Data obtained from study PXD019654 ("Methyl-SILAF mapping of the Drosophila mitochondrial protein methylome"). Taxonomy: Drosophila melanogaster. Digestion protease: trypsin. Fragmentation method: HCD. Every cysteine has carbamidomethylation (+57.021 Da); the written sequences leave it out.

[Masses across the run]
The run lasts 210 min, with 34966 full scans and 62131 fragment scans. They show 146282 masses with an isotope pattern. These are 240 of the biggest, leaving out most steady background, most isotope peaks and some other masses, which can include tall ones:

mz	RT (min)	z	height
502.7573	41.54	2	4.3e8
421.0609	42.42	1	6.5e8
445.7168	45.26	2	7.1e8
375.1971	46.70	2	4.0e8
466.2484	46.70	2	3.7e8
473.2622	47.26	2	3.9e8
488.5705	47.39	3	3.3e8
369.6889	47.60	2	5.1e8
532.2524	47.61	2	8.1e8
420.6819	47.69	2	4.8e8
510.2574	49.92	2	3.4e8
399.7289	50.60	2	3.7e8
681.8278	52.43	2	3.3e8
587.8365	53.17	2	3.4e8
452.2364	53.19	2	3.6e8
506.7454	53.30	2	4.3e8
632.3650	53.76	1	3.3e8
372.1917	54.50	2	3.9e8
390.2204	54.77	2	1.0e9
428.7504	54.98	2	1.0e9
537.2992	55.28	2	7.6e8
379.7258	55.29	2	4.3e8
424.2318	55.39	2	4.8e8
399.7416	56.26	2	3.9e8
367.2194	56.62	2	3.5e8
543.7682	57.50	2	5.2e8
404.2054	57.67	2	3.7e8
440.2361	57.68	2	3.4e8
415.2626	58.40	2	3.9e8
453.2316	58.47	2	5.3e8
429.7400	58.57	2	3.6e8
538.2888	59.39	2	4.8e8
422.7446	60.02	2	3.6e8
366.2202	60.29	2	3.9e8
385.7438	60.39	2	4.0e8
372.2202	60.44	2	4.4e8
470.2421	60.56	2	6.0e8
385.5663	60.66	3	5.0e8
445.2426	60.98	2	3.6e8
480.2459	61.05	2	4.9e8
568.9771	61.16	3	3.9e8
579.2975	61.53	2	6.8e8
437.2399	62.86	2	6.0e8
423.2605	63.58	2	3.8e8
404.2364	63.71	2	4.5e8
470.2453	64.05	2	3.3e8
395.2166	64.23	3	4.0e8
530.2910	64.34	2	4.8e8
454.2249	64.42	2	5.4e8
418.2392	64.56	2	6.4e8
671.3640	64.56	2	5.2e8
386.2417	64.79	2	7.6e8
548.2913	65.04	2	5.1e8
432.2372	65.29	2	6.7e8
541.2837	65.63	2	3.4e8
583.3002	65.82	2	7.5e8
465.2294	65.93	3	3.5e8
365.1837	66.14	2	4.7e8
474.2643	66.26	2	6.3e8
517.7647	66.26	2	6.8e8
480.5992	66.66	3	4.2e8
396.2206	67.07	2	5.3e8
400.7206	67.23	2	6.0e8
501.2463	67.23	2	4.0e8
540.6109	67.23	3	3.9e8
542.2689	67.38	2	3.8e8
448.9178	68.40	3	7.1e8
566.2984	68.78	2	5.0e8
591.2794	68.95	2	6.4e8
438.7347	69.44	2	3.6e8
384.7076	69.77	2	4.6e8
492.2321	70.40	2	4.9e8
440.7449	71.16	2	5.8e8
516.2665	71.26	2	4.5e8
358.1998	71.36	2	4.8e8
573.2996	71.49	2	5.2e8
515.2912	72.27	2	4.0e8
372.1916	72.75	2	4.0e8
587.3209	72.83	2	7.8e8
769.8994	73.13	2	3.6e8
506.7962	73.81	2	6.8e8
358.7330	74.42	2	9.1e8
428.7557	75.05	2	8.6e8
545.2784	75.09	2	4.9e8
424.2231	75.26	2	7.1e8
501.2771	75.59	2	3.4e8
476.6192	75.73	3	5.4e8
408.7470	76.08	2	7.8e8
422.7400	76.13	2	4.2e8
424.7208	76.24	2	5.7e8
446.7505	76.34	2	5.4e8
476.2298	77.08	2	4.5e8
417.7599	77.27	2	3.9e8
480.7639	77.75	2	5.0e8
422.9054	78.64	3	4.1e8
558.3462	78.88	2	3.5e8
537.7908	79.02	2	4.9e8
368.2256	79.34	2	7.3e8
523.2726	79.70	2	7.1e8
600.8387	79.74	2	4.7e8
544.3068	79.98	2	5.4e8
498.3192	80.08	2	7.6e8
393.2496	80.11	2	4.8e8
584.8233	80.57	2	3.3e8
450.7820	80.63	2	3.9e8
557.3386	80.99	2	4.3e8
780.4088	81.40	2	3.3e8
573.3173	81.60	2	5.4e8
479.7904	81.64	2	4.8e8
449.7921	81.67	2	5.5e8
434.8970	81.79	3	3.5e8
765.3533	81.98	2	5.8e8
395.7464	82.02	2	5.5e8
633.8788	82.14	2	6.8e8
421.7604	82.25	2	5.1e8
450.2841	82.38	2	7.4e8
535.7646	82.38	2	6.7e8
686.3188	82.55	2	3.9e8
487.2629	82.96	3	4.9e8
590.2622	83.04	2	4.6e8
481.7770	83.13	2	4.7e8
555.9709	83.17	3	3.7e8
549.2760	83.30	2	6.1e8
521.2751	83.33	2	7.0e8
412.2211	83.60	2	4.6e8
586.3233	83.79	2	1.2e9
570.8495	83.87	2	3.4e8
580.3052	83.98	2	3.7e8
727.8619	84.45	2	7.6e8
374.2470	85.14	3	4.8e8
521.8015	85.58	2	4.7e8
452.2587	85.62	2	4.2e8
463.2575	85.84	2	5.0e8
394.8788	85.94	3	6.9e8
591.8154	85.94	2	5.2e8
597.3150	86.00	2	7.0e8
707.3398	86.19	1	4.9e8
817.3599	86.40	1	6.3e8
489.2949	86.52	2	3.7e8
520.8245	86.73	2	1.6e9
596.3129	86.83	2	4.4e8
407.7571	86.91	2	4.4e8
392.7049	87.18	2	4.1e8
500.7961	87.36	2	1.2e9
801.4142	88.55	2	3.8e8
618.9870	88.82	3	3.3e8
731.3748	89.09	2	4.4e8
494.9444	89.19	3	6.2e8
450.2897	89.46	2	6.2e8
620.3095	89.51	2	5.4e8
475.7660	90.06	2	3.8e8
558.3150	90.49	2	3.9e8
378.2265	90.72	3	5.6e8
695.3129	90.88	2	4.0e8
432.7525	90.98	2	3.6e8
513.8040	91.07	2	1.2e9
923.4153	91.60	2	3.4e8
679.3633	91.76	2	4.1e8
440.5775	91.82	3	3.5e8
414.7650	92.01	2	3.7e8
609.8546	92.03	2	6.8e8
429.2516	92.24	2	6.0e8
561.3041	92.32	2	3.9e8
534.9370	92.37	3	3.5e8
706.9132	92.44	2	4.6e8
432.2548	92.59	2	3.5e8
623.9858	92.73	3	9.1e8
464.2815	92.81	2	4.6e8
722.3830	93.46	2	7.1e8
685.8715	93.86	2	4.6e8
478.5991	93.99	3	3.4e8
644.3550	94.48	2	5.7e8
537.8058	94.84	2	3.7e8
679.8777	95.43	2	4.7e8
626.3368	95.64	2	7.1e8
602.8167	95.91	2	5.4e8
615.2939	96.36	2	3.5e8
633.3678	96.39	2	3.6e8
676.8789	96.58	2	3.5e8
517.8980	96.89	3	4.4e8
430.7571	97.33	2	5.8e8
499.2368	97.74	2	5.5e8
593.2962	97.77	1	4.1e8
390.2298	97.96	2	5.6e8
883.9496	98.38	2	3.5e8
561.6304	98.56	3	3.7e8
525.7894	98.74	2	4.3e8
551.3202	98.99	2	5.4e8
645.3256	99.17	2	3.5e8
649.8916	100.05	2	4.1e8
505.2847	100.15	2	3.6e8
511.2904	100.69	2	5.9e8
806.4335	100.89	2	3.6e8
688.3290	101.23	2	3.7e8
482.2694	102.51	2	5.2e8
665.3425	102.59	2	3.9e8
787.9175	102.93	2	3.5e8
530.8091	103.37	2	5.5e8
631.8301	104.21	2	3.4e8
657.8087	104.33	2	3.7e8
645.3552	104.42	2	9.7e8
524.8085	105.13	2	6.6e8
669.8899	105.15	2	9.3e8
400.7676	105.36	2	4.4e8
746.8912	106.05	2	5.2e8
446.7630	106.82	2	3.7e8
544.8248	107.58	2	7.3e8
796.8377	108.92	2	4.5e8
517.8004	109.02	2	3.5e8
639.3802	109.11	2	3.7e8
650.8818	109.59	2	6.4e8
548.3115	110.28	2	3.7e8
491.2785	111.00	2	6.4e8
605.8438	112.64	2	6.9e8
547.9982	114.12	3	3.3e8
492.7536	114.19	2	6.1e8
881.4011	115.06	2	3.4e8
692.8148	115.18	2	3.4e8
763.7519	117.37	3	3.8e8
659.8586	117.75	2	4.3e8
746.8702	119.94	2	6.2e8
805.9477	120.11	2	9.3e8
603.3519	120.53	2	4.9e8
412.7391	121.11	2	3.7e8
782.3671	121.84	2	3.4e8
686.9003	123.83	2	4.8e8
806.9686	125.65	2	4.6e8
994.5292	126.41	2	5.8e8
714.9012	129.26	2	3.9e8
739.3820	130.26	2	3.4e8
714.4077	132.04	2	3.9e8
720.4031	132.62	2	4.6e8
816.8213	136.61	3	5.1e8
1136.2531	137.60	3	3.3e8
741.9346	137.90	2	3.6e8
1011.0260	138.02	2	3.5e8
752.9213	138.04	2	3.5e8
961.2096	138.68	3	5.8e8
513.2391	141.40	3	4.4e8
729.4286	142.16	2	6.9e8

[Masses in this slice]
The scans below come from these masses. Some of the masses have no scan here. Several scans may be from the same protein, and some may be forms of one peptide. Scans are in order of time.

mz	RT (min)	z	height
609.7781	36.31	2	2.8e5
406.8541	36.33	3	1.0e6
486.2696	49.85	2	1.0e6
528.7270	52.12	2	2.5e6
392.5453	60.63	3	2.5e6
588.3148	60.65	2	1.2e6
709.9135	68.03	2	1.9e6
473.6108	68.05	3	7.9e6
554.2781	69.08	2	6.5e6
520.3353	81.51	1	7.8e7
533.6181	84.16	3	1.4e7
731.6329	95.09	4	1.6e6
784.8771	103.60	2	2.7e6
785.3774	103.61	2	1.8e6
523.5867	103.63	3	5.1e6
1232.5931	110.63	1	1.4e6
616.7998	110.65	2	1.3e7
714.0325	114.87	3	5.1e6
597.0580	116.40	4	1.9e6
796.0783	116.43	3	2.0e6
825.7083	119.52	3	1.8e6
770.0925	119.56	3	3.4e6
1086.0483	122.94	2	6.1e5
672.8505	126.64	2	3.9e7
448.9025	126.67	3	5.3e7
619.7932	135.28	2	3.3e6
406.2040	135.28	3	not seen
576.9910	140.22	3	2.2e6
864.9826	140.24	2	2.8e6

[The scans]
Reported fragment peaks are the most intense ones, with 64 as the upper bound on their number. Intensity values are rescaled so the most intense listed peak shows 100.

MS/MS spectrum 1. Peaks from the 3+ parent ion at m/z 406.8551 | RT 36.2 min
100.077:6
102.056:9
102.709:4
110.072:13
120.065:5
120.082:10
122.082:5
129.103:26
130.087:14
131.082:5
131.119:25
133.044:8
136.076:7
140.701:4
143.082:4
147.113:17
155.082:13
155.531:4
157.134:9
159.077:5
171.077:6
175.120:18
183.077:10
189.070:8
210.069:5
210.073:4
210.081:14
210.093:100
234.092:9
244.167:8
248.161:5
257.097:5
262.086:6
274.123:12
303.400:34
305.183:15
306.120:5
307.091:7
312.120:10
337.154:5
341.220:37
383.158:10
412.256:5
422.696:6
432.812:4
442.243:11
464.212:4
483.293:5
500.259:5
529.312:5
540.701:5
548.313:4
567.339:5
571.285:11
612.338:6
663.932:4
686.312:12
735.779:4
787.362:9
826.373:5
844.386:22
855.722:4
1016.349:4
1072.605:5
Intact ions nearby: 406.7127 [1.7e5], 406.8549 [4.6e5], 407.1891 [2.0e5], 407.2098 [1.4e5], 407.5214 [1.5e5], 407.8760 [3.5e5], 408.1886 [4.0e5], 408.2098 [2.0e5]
Matches:
  LCTGTDEHGTK (confident, 99%)
Peak annotations:
| m/z | ion |
|---|---|
| 129.103 | y1-H2O+ |
| 844.386 | y8+ |
| 147.113 | y1+ |
| 305.183 | y3+ |
| 130.087 | y1-NH3+ |
| 110.072 | imm. H |
| 274.123 | b2+ |
| 686.312 | y6+ |
| 442.243 | y4+ |
| 571.285 | y5+ |
| 787.362 | y7+ |
| 102.056 | imm. E |
| 133.044 | imm. C(cam) |
| 422.696 | y8++ |
| 248.161 | y2+ |
| 826.373 | y8-H2O+ |
| 464.212 | y9-H2O++ |

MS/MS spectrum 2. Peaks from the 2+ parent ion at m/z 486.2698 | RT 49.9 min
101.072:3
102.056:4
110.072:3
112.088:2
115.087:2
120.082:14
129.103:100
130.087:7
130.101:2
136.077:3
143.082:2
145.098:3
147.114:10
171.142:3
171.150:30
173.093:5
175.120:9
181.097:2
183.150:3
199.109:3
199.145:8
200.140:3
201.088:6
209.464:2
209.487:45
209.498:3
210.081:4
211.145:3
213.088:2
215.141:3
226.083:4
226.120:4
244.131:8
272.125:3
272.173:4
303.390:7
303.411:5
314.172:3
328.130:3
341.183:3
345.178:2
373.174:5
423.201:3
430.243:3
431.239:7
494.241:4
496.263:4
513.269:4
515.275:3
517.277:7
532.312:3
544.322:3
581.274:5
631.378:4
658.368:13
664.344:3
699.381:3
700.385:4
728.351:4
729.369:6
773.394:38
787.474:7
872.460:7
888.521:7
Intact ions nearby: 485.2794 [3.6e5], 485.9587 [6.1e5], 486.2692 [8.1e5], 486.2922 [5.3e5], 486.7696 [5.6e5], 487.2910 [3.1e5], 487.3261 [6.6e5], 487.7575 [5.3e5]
Matches:
  VVDNLQQR (confident, 99%)
Peak annotations:
| m/z | ion |
|---|---|
| 773.394 | y6+ |
| 171.150 | a2+ |
| 658.368 | y5+ |
| 175.120 | y1+ |
| 199.145 | b2+ |
| 872.460 | y7+ |
| 431.239 | y3+ |
| 544.322 | y4+ |
| 314.172 | b3+ |
| 101.072 | imm. Q |
| 112.088 | imm. R-NH3 |

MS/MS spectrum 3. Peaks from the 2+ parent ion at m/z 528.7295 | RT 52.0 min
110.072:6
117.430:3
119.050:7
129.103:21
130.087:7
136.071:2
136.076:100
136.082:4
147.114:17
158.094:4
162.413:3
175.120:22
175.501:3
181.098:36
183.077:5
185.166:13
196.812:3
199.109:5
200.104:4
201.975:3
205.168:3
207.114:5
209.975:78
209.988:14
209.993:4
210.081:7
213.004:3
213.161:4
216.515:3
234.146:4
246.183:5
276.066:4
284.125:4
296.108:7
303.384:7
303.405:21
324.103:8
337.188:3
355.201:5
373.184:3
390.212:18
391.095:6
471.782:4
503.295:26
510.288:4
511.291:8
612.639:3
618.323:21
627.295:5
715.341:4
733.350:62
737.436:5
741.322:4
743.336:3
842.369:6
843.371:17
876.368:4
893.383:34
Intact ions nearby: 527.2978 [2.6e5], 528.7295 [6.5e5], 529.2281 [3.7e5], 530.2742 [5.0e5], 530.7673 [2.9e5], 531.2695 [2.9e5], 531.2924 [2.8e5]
Matches:
  YCDDISQR (confident, 99%)
Peak annotations:
| m/z | ion |
|---|---|
| 136.076 | imm. Y |
| 733.350 | y6+ |
| 893.383 | y7+ |
| 503.295 | y4+ |
| 175.120 | y1+ |
| 618.323 | y5+ |
| 390.212 | y3+ |
| 324.103 | b2+ |
| 296.108 | a2+ |
| 391.095 | internal CDD |
| 276.066 | internal CD |
| 715.341 | y6-H2O+ |
| 158.094 | y1-NH3+ |
| 373.184 | y3-NH3+ |

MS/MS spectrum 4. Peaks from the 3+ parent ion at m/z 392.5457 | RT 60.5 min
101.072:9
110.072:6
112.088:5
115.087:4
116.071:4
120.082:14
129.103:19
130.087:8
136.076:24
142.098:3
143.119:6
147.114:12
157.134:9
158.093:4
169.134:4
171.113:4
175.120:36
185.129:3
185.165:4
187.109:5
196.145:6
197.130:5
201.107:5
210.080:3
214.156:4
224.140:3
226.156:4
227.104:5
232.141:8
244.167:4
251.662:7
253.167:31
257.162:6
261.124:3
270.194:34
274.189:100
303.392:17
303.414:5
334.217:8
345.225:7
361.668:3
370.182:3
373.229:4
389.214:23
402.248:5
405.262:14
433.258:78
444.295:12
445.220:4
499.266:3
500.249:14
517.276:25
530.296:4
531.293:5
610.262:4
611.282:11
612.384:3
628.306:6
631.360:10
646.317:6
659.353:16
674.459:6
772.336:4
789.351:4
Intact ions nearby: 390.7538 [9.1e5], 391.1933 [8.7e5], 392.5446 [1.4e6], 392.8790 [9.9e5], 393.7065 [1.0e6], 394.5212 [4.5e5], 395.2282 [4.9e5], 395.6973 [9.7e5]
Matches:
  LRYPEQDVR (confident, 99%)
Peak annotations:
| m/z | ion |
|---|---|
| 274.189 | y2+ |
| 433.258 | b3+ |
| 175.120 | y1+ |
| 270.194 | b2+ |
| 253.167 | b2-NH3+ |
| 517.276 | y4+ |
| 136.076 | imm. Y |
| 389.214 | y3+ |
| 659.353 | b5+ |
| 405.262 | a3+ |
| 500.249 | y4-NH3+ |
| 631.360 | a5+ |
| 101.072 | imm. Q |
| 646.317 | y5+ |
| 628.306 | y5-H2O+ |
| 257.162 | y2-NH3+ |
| 227.104 | internal PE |
| 112.088 | imm. R-NH3 |
| 158.093 | y1-NH3+ |
| 499.266 | y4-H2O+ |
| 261.124 | internal YP |

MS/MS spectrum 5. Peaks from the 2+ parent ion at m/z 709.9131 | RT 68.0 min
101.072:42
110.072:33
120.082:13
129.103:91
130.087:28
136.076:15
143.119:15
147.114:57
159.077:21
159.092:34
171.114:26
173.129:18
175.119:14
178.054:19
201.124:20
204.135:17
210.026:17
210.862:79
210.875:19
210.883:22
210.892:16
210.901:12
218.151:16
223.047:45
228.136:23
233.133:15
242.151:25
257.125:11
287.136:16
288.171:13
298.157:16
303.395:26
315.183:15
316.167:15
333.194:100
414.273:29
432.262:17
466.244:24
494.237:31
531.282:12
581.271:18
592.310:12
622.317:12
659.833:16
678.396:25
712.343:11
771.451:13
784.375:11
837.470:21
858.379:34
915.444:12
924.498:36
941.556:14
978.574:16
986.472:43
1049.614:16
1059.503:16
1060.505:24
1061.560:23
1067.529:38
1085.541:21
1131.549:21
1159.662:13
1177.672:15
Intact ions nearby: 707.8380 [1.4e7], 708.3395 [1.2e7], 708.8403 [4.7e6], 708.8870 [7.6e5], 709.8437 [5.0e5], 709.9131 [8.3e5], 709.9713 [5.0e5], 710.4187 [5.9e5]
Matches:
  IQQAASLHGVPVAK (probable, 90%)
Peak annotations:
| m/z | ion |
|---|---|
| 129.103 | y1-H2O+ |
| 147.114 | y1+ |
| 101.072 | imm. Q |
| 110.072 | imm. H |
| 414.273 | y4+ |
| 130.087 | y1-NH3+ |
| 242.151 | b2+ |
| 201.124 | y2-NH3+ |
| 978.574 | y10+ |
| 1049.614 | y11+ |
| 218.151 | y2+ |
| 1177.672 | y12+ |
| 1159.662 | y12-H2O+ |

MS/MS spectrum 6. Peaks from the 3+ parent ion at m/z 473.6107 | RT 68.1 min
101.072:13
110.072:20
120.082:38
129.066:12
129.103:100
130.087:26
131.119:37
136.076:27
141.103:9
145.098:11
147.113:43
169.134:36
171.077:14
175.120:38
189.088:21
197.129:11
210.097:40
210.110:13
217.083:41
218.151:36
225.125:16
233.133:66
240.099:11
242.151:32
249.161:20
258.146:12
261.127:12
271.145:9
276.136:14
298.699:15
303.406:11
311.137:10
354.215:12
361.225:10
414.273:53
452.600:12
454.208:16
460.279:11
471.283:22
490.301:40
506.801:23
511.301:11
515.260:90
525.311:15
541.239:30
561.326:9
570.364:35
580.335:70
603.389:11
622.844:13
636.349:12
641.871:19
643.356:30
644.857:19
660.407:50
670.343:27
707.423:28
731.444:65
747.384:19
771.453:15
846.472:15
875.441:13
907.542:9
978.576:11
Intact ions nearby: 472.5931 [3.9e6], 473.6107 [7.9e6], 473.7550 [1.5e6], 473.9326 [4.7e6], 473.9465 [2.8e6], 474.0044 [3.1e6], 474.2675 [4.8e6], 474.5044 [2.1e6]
Same neutral mass as scan 5, at another charge and at about the same time. The peaks in common include scan 5's b2+, y1+, y2+, y4+ and y10+.
Matches:
  IQQAASLHGVPVAK (confident, 99%)
Peak annotations:
| m/z | ion |
|---|---|
| 129.103 | y1-H2O+ |
| 580.335 | y12-H2O++ |
| 414.273 | y4+ |
| 147.113 | y1+ |
| 218.151 | y2+ |
| 570.364 | y6+ |
| 242.151 | b2+ |
| 707.423 | y7+ |
| 130.087 | y1-NH3+ |
| 110.072 | imm. H |
| 644.857 | y13-NH3++ |
| 225.125 | b2-NH3+ |
| 525.311 | y11++ |
| 101.072 | imm. Q |
| 354.215 | y7++ |
| 978.576 | y10+ |
| 907.542 | y9+ |

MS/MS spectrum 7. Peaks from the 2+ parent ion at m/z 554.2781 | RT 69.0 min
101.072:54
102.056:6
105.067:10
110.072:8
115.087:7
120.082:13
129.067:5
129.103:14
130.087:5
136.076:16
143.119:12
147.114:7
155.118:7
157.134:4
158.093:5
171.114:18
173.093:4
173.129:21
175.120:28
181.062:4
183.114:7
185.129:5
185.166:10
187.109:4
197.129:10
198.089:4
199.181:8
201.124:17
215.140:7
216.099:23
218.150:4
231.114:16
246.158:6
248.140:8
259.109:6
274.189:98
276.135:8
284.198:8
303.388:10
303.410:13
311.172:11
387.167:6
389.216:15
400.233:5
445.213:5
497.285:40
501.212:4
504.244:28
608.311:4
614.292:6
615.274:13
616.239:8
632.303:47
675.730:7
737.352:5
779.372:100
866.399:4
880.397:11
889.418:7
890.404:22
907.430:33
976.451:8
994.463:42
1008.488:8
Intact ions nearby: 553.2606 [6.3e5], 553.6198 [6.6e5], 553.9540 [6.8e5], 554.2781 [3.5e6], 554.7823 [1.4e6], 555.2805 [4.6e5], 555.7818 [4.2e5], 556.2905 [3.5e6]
Matches:
  LSQFQDDVR (confident, 99%)
Peak annotations:
| m/z | ion |
|---|---|
| 779.372 | y6+ |
| 274.189 | y2+ |
| 101.072 | imm. Q |
| 632.303 | y5+ |
| 994.463 | y8+ |
| 907.430 | y7+ |
| 504.244 | y4+ |
| 175.120 | y1+ |
| 216.099 | internal SQ |
| 890.404 | y7-NH3+ |
| 173.129 | a2+ |
| 201.124 | b2+ |
| 389.216 | y3+ |
| 120.082 | imm. F |
| 615.274 | y5-NH3+ |
| 311.172 | b3-H2O+ |
| 976.451 | y8-H2O+ |
| 248.140 | internal QF-CO |
| 276.135 | internal QF |
| 889.418 | y7-H2O+ |
| 183.114 | b2-H2O+ |
| 614.292 | y5-H2O+ |
| 158.093 | y1-NH3+ |
| 445.213 | y7-H2O++ |
| 198.089 | internal SQ-H2O |

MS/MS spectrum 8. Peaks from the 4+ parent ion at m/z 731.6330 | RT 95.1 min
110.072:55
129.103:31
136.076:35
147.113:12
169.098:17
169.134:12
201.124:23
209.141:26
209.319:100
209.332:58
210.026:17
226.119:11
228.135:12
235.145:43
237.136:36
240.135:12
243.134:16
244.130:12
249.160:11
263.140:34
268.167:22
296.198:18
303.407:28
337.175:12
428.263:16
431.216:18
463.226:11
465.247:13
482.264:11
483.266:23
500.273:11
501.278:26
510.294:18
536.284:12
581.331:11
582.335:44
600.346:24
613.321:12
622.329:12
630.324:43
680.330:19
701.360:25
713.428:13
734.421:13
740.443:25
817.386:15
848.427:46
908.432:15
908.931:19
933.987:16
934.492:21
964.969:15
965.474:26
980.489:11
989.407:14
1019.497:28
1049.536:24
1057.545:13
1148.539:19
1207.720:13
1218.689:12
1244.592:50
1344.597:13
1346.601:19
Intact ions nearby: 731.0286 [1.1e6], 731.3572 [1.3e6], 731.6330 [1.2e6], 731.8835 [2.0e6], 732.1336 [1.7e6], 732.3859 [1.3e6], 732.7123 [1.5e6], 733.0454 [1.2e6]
Matches:
  HVIDAHTSPVPAVLEIPSKDHPYDASK (probable, 90%)
Peak annotations:
| m/z | ion |
|---|---|
| 110.072 | imm. H |
| 1244.592 | y11+ |
| 237.136 | b2+ |
| 136.076 | imm. Y |
| 129.103 | y1-H2O+ |
| 209.141 | a2+ |
| 268.167 | internal VPA |
| 934.492 | y17++ 13C |
| 680.330 | y6+ |
| 510.294 | internal PAVLE |
| 431.216 | b8++ |
| 933.987 | y17++ |
| 817.386 | y7+ |
| 1057.545 | b10+ |
| 465.247 | b4+ |
| 147.113 | y1+ |
| 337.175 | b6++ |
| 613.321 | b12++ |
| 536.284 | b5+ |

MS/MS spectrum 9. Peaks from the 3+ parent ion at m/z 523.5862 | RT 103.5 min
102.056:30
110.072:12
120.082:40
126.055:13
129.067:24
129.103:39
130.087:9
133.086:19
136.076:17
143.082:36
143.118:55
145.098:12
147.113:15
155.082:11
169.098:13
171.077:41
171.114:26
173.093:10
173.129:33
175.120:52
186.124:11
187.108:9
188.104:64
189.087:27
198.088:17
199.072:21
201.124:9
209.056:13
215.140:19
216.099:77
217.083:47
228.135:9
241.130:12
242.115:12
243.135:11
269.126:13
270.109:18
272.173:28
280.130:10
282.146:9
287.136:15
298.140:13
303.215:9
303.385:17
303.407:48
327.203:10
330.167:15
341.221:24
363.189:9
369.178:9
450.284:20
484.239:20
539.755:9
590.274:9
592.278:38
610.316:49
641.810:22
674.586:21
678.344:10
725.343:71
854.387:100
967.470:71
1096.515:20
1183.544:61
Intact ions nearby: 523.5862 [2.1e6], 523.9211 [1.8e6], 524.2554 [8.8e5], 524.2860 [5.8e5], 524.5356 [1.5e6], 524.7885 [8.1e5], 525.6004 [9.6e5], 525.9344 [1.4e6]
Matches:
  NTAVSELEDCFKR (confident, 99%)
Peak annotations:
| m/z | ion |
|---|---|
| 854.387 | y6+ |
| 216.099 | b2+ |
| 967.470 | y7+ |
| 725.343 | y5+ |
| 188.104 | a2+ |
| 1183.544 | y9+ |
| 143.118 | internal AV-CO |
| 175.120 | y1+ |
| 610.316 | y4+ |
| 217.083 | internal SE |
| 120.082 | imm. F |
| 592.278 | y9++ |
| 102.056 | imm. E |
| 189.087 | internal SE-CO |
| 171.114 | internal AV |
| 641.810 | y10++ |
| 199.072 | b2-NH3+ |
| 450.284 | y3+ |
| 1096.515 | y8+ |
| 484.239 | y7++ |
| 215.140 | internal EL-CO |
| 270.109 | b3-NH3+ |
| 198.088 | b2-H2O+ |
| 330.167 | internal SEL |
| 287.136 | b3+ |
| 169.098 | internal VS-H2O |
| 269.126 | b3-H2O+ |
| 145.098 | internal TA-CO |
| 243.135 | internal EL |
| 155.082 | internal TA-H2O |
| 173.093 | internal TA |
| 303.215 | y2+ |
| 539.755 | y8-H2O++ |
| 187.108 | internal VS |
| 369.178 | b4-NH3+ |

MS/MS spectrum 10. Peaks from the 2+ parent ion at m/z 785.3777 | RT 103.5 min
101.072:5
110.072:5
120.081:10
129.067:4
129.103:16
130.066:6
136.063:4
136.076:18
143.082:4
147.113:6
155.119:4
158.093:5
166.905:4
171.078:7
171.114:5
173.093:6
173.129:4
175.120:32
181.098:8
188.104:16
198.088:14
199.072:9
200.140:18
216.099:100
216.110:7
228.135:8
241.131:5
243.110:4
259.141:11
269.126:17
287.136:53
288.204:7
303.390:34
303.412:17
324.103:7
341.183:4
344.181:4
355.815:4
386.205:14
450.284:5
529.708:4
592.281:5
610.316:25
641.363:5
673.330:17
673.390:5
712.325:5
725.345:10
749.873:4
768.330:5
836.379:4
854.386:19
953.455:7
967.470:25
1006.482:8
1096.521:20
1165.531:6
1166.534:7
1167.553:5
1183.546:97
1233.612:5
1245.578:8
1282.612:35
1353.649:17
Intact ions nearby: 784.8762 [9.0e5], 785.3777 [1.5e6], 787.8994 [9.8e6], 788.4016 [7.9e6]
Matches:
  NTAVSELEDCFKR at M+1 (confident, 99%)
Peak annotations:
| m/z | ion |
|---|---|
| 216.099 | b2+ |
| 1183.546 | y9+ |
| 287.136 | b3+ |
| 1282.612 | y10+ |
| 175.120 | y1+ |
| 967.470 | y7+ |
| 610.316 | y4+ |
| 1096.521 | y8+ |
| 854.386 | y6+ |
| 1353.649 | y11+ |
| 269.126 | b3-H2O+ |
| 188.104 | a2+ |
| 386.205 | b4+ |
| 198.088 | b2-H2O+ |
| 259.141 | a3+ |
| 120.081 | imm. F |
| 725.345 | y5+ |
| 199.072 | b2-NH3+ |
| 1166.534 | y9-H2O+ 13C |
| 173.093 | internal TA |
| 1165.531 | y9-H2O+ |
| 592.281 | y9++ |
| 171.114 | internal AV |
| 158.093 | y1-NH3+ |
| 450.284 | y3+ |
| 836.379 | y6-H2O+ |

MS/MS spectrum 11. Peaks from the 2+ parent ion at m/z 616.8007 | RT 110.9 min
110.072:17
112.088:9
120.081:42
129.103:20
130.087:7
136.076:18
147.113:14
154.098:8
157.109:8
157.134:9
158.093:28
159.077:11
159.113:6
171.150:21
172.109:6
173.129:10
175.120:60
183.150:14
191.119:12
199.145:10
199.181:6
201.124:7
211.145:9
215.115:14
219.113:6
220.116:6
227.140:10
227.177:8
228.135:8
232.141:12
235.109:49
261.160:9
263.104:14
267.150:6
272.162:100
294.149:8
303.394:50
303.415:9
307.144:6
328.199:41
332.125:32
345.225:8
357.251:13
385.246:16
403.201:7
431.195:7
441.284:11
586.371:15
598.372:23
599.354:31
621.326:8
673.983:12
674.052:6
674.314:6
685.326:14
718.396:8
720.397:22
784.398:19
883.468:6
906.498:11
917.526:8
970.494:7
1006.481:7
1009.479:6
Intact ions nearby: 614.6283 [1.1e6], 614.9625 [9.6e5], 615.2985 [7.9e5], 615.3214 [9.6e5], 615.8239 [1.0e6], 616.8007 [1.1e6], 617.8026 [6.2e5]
Matches:
  DFSVVYDLM(+15.99)K (confident, 99%)
Peak annotations:
| m/z | ion |
|---|---|
| 235.109 | a2+ |
| 120.081 | imm. F |
| 332.125 | b3-H2O+ |
| 720.397 | y6-CH4SO+ |
| 129.103 | y1-H2O+ |
| 784.398 | y6+ |
| 136.076 | imm. Y |
| 147.113 | y1+ |
| 685.326 | y5+ |
| 263.104 | b2+ |
| 906.498 | y8-CH4SO+ |
| 294.149 | y2+ |
| 621.326 | y5-CH4SO+ |
| 431.195 | b4-H2O+ |
| 130.087 | y1-NH3+ |
| 970.494 | y8+ |
| 883.468 | y7+ |

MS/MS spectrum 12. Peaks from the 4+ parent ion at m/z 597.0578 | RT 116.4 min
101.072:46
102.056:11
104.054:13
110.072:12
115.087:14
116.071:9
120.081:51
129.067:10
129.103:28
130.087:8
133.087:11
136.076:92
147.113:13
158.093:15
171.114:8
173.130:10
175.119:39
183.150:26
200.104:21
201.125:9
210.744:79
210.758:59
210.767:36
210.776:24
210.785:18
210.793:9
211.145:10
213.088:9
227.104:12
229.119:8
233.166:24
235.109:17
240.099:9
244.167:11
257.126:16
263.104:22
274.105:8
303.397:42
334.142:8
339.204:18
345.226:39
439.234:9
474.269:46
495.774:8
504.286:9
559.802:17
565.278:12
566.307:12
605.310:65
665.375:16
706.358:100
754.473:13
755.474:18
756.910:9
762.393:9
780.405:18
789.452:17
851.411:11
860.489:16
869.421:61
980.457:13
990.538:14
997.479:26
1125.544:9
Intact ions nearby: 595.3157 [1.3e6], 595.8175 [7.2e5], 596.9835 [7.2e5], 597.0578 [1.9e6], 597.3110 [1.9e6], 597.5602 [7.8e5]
Matches:
  SKHNVVDPLQAAQQYTMEGLR (confident, 99%)
Peak annotations:
| m/z | ion |
|---|---|
| 706.358 | y6+ |
| 136.076 | imm. Y |
| 605.310 | y5+ |
| 869.421 | y7+ |
| 101.072 | imm. Q |
| 474.269 | y4+ |
| 345.226 | y3+ |
| 175.119 | y1+ |
| 997.479 | y8+ |
| 183.150 | internal PL-CO |
| 200.104 | internal QA |
| 780.405 | b7+ |
| 339.204 | internal PLQ |
| 559.802 | b10++ |
| 257.126 | internal QQ |
| 665.375 | b6+ |
| 158.093 | y1-NH3+ |
| 990.538 | b9+ |
| 104.054 | imm. M |
| 980.457 | y8-NH3+ |
| 566.307 | b5+ |
| 110.072 | imm. H |
| 102.056 | imm. E |
| 851.411 | y7-H2O+ |
| 211.145 | internal PL |
| 439.234 | b8++ |
| 1125.544 | y9+ |
| 213.088 | internal DP |
| 762.393 | b7-H2O+ |
| 171.114 | internal GL |
| 495.774 | b9++ |

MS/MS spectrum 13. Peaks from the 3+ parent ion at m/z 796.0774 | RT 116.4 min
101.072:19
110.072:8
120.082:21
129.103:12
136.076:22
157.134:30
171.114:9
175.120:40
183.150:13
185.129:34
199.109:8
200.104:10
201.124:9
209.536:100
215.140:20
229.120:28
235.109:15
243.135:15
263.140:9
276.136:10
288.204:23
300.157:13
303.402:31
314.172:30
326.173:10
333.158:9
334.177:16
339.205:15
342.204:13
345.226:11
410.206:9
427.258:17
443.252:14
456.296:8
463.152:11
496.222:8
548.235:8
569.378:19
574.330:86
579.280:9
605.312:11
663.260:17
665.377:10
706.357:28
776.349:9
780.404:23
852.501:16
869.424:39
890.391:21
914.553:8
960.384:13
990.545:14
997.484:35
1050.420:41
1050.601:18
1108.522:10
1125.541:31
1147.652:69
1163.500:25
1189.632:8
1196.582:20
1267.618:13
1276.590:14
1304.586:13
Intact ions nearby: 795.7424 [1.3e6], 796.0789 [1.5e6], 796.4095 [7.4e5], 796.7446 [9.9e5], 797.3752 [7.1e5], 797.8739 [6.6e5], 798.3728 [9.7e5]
Matches:
  SKHNVVDPLQAAQQYTMEGLR at M+1 (confident, 99%)
Peak annotations:
| m/z | ion |
|---|---|
| 175.120 | y1+ |
| 869.424 | y7+ |
| 997.484 | y8+ |
| 1125.541 | y9+ |
| 314.172 | internal VVD |
| 706.357 | y6+ |
| 780.404 | b7+ |
| 288.204 | y2+ |
| 136.076 | imm. Y |
| 1196.582 | y10+ |
| 101.072 | imm. Q |
| 339.205 | internal PLQ |
| 990.545 | b9+ |
| 1267.618 | y11+ |
| 300.157 | internal EGL |
| 605.312 | y5+ |
| 345.226 | y3+ |
| 1108.522 | y9-NH3+ |
| 665.377 | b6+ |
| 326.173 | internal DPL |
| 110.072 | imm. H |
| 199.109 | b2-NH3+ |
| 1189.632 | b11+ |

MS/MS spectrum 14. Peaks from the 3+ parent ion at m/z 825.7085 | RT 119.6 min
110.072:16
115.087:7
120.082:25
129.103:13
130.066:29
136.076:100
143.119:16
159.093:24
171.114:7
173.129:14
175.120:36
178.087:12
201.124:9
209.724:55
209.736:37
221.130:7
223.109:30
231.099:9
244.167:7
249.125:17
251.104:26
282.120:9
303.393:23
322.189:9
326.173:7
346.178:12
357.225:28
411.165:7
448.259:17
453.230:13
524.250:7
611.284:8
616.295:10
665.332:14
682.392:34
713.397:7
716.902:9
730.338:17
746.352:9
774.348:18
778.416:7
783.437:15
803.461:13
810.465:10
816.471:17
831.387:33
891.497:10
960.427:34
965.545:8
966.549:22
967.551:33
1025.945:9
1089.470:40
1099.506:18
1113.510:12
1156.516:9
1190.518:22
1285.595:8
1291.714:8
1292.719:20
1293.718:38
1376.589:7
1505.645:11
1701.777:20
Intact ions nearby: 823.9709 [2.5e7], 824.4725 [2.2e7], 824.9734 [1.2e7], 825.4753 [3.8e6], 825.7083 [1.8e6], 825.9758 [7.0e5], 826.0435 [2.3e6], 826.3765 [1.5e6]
Matches:
  YSLESGHPVEWTEETNYMFR (confident, 99%)
Peak annotations:
| m/z | ion |
|---|---|
| 136.076 | imm. Y |
| 1089.470 | y8+ |
| 175.120 | y1+ |
| 960.427 | y7+ |
| 831.387 | y6+ |
| 223.109 | a2+ |
| 251.104 | b2+ |
| 120.082 | imm. F |
| 159.093 | imm. W |
| 1190.518 | y9+ |
| 1701.777 | y13+ |
| 1099.506 | b10+ |
| 774.348 | b7+ |
| 730.338 | y5+ |
| 110.072 | imm. H |
| 173.129 | internal SL-CO |
| 453.230 | y3+ |
| 346.178 | b3-H2O+ |
| 1505.645 | y11+ |
| 616.295 | y4+ |
| 231.099 | internal TE |
| 282.120 | internal SGH |
| 1156.516 | y19++ |
| 201.124 | internal SL |
| 322.189 | y2+ |
| 746.352 | a7+ |
| 1285.595 | b11+ |
| 326.173 | internal PVE |
| 1376.589 | y10+ |
| 411.165 | internal ESGH |

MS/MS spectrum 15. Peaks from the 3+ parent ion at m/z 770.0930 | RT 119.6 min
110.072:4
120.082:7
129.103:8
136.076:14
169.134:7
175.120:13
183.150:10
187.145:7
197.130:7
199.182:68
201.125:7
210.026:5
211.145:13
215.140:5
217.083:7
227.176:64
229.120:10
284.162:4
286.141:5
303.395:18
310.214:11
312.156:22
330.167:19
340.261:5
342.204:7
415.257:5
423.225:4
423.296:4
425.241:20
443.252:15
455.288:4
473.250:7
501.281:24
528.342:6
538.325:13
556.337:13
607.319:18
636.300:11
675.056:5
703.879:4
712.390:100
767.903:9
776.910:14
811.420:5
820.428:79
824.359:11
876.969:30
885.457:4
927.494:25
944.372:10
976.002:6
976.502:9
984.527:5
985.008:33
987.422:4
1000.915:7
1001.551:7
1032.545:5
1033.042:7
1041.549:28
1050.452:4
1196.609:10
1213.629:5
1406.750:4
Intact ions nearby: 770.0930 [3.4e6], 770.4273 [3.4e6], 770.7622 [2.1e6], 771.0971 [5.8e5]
Matches:
  ILLDTLSEPLPDVSVSRPSNR (confident, 99%)
Peak annotations:
| m/z | ion |
|---|---|
| 712.390 | y13++ |
| 820.428 | y15++ |
| 199.182 | a2+ |
| 227.176 | b2+ |
| 985.008 | y18++ |
| 876.969 | y16++ |
| 1041.549 | y19++ |
| 927.494 | y17++ |
| 501.281 | y9++ |
| 312.156 | internal PDV |
| 425.241 | internal LPDV |
| 330.167 | internal LDT |
| 607.319 | y11++ |
| 443.252 | internal LLDT |
| 776.910 | y14++ |
| 556.337 | b5+ |
| 175.120 | y1+ |
| 538.325 | b5-H2O+ |
| 211.145 | internal PL |
| 229.120 | internal LD |
| 183.150 | internal PL-CO |
| 1196.609 | y11-NH3+ |
| 767.903 | y14-H2O++ |
| 976.502 | y18-NH3++ |
| 187.145 | internal TL-CO |
| 197.130 | internal TL-H2O |
| 473.250 | y4+ |
| 1033.042 | y19-NH3++ |
| 217.083 | internal DT |
| 201.125 | internal LS |
| 342.204 | internal LLD |
| 1001.551 | y9+ |
| 528.342 | a5+ |
| 976.002 | y18-H2O++ |
| 215.140 | internal TL |
| 811.420 | y15-H2O++ |
| 984.527 | y9-NH3+ |
| 1213.629 | y11+ |
| 1032.545 | y19-H2O++ |
| 340.261 | b3+ |
| 885.457 | y8-NH3+ |
| 423.225 | internal PLPD |
| 455.288 | b4+ |
| 703.879 | y13-NH3++ |

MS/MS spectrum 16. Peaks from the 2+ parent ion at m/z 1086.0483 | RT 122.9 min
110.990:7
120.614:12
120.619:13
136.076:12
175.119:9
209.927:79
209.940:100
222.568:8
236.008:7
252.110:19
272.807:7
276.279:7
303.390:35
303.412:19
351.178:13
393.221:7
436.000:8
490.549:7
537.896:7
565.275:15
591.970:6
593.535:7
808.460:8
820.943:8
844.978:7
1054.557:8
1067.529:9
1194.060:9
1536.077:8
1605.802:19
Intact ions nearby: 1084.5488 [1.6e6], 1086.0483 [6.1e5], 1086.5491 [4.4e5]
Matches:
  HNVVDPLQAAQQYTMEGLR at M+1 (possible, 60%)
Peak annotations:
| m/z | ion |
|---|---|
| 1605.802 | y14+ |
| 252.110 | b2+ |
| 565.275 | b5+ |
| 351.178 | b3+ |
| 136.076 | imm. Y |
| 175.119 | y1+ |

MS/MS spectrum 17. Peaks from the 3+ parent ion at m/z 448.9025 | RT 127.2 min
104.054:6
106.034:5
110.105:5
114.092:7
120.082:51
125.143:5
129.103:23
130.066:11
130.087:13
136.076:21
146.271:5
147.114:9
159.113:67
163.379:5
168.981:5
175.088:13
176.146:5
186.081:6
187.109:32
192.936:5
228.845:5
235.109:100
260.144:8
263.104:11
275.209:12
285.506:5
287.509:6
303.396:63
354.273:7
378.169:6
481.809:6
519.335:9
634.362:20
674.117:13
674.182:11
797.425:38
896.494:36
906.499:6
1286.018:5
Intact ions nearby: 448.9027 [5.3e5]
Compared with scan 11, the neutral mass is about 112.10 Da heavier. The peaks in common include scan 11's b2+ and y1+. Shifted by that mass: scan 11's y5+ to 797.425 (y6+ here), y6+ to 896.494 (y7+ here).
Matches:
  DFSVVYDLMKK (confident, 99%)
Peak annotations:
| m/z | ion |
|---|---|
| 235.109 | a2+ |
| 159.113 | internal SV-CO |
| 120.082 | imm. F |
| 797.425 | y6+ |
| 896.494 | y7+ |
| 187.109 | internal SV |
| 129.103 | y1-H2O+ |
| 136.076 | imm. Y |
| 634.362 | y5+ |
| 130.087 | y1-NH3+ |
| 275.209 | y2+ |
| 263.104 | b2+ |
| 147.114 | y1+ |
| 519.335 | y4+ |
| 260.144 | internal MK |
| 104.054 | imm. M |
| 378.169 | internal VYD |

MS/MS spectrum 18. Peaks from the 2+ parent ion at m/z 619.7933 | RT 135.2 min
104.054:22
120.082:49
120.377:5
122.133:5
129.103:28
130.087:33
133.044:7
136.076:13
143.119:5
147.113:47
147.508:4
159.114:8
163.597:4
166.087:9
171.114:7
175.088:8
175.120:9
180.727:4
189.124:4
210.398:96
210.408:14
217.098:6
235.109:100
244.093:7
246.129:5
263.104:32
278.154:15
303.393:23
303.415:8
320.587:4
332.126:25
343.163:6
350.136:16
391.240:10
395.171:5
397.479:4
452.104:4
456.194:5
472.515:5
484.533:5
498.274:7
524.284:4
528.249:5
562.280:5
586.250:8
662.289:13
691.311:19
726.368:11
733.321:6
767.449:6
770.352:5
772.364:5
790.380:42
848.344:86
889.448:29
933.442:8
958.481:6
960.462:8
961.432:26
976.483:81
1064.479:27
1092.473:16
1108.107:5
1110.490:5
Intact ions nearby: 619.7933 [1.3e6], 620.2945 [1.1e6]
Relative to scan 11, the neutral mass is about 5.99 Da heavier. The peaks in common include that scan's b2+ and y1+. Moved by the same mass: scan 11's y5+ to 691.311, y6+ to 790.380, y7+ to 889.448, y8+ to 976.483.
Matches:
  DFSVVYDLMK with a sodium ion in place of a proton (+21.982 Da) (unlocalised) (probable, 90%)
Peak annotations:
| m/z | ion |
|---|---|
| 235.109 | a2+ |
| 848.344 | b7+ |
| 976.483 | y8+ |
| 120.082 | imm. F |
| 147.113 | y1+ |
| 790.380 | y6+ |
| 130.087 | y1-NH3+ |
| 263.104 | b2+ |
| 889.448 | y7+ |
| 129.103 | y1-H2O+ |
| 1064.479 | a9+ |
| 961.432 | b8+ |
| 332.126 | b3-H2O+ |
| 104.054 | imm. M |
| 691.311 | y5+ |
| 1092.473 | b9+ |
| 350.136 | b3+ |
| 278.154 | y2+ |
| 136.076 | imm. Y |
| 391.240 | y3+ |
| 933.442 | a8+ |
| 958.481 | y8-H2O+ |
| 772.364 | y6-H2O+ |
| 562.280 | y9++ |
| 528.249 | y4+ |

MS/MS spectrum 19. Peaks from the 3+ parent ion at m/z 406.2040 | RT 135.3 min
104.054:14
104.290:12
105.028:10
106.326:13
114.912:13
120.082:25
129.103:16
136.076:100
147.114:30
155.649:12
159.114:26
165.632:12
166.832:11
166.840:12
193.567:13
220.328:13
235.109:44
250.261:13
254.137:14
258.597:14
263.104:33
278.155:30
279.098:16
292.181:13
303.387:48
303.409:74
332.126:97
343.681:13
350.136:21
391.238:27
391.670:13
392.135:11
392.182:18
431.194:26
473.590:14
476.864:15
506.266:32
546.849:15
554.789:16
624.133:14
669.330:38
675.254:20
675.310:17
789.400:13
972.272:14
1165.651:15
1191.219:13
Against scan 11, the neutral mass is about 16.00 Da lighter. The peaks in common include scan 11's b2+ and y1+. Shifted by that mass: that scan's y2+ to 278.155, y5+ to 669.330.
Matches:
  DFSVVYDLMK (confident, 99%)
Peak annotations:
| m/z | ion |
|---|---|
| 136.076 | imm. Y |
| 332.126 | b3-H2O+ |
| 235.109 | a2+ |
| 669.330 | y5+ |
| 263.104 | b2+ |
| 506.266 | y4+ |
| 147.114 | y1+ |
| 278.155 | y2+ |
| 391.238 | y3+ |
| 431.194 | b4-H2O+ |
| 120.082 | imm. F |
| 350.136 | b3+ |
| 392.182 | internal YDL |
| 129.103 | y1-H2O+ |
| 279.098 | internal YD |
| 104.054 | imm. M |

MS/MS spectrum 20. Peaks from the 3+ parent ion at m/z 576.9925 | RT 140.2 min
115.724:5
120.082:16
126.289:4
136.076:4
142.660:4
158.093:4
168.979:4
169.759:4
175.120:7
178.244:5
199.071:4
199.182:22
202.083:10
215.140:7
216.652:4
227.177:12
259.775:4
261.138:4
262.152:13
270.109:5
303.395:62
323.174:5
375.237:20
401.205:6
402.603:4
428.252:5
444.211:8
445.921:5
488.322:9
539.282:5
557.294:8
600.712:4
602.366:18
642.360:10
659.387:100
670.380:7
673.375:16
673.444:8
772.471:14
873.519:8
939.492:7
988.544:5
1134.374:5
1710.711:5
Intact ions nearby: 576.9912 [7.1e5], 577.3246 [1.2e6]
Matches:
  ILNSELADTLGNLLSR (confident, 99%)
Peak annotations:
| m/z | ion |
|---|---|
| 659.387 | y6+ |
| 199.182 | a2+ |
| 375.237 | y3+ |
| 602.366 | y5+ |
| 772.471 | y7+ |
| 262.152 | y2+ |
| 227.177 | b2+ |
| 642.360 | y6-NH3+ |
| 202.083 | internal NS |
| 488.322 | y4+ |
| 557.294 | b5+ |
| 873.519 | y8+ |
| 444.211 | internal LNSE |
| 175.120 | y1+ |
| 670.380 | b6+ |
| 215.140 | internal TL |
| 939.492 | b9-H2O+ |
| 401.205 | internal SELA |
| 428.252 | b4+ |
| 539.282 | b5-H2O+ |
| 988.544 | y9+ |
| 158.093 | y1-NH3+ |

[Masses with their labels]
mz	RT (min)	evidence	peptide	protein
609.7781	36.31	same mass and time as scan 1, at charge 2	LCTGTDEHGTK	MetRS-m
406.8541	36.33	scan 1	LCTGTDEHGTK	MetRS-m
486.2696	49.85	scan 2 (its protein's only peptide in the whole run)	VVDNLQQR	egr (rests on one peptide)
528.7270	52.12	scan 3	YCDDISQR	MetRS-m
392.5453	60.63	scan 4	LRYPEQDVR	MetRS-m
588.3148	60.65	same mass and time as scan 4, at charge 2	LRYPEQDVR	MetRS-m
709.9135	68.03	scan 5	IQQAASLHGVPVAK	MetRS-m
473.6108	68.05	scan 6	IQQAASLHGVPVAK	MetRS-m
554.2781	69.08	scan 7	LSQFQDDVR	MetRS-m
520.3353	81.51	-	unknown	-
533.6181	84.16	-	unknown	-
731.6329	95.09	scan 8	HVIDAHTSPVPAVLEIPSKDHPYDASK	Vha14-1
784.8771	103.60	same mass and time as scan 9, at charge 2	NTAVSELEDCFKR	Vha14-1
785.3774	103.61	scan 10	NTAVSELEDCFKR at M+1	Vha14-1
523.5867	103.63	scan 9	NTAVSELEDCFKR	Vha14-1
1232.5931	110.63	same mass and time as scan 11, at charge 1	DFSVVYDLM(+15.99)K	Hibadh
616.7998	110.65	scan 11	DFSVVYDLM(+15.99)K	Hibadh
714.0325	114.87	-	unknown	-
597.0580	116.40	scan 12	SKHNVVDPLQAAQQYTMEGLR	MetRS-m
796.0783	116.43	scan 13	SKHNVVDPLQAAQQYTMEGLR at M+1	MetRS-m
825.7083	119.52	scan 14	YSLESGHPVEWTEETNYMFR	MetRS-m
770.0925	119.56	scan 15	ILLDTLSEPLPDVSVSRPSNR	MetRS-m
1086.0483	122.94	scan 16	HNVVDPLQAAQQYTMEGLR at M+1 (uncertain)	MetRS-m, if the peptide is right
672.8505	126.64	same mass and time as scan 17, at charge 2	DFSVVYDLMKK	Hibadh
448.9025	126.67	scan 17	DFSVVYDLMKK	Hibadh
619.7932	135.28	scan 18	DFSVVYDLMK plus a sodium ion in place of a proton (+21.982 Da), site not determined	Hibadh
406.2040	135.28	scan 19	DFSVVYDLMK	Hibadh
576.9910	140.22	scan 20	ILNSELADTLGNLLSR	MetRS-m
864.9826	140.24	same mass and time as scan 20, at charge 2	ILNSELADTLGNLLSR	MetRS-m

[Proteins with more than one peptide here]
- Scans 1, 3, 4, 5, 6, 7, 12, 13, 14, 15 and 20: 9 peptides of Methionine--tRNA ligase, mitochondrial (MetRS-m, Q9VFL5). These scans cover residues 53-94, 166-194, 211-231, 321-341 and 364-379 of its 582 residues. Scan 16 may belong here too.
- Scans 8, 9 and 10: 2 peptides of V-type proton ATPase subunit F 1 (Vha14-1, Q24583). These scans cover residues 46-58 and 80-106 of its 124 residues.
- Scans 11, 17, 18 and 19: 2 peptides of 3-hydroxyisobutyrate dehydrogenase, mitochondrial (Hibadh, Q9V8M5). These scans cover residues 309-319 of its 324 residues.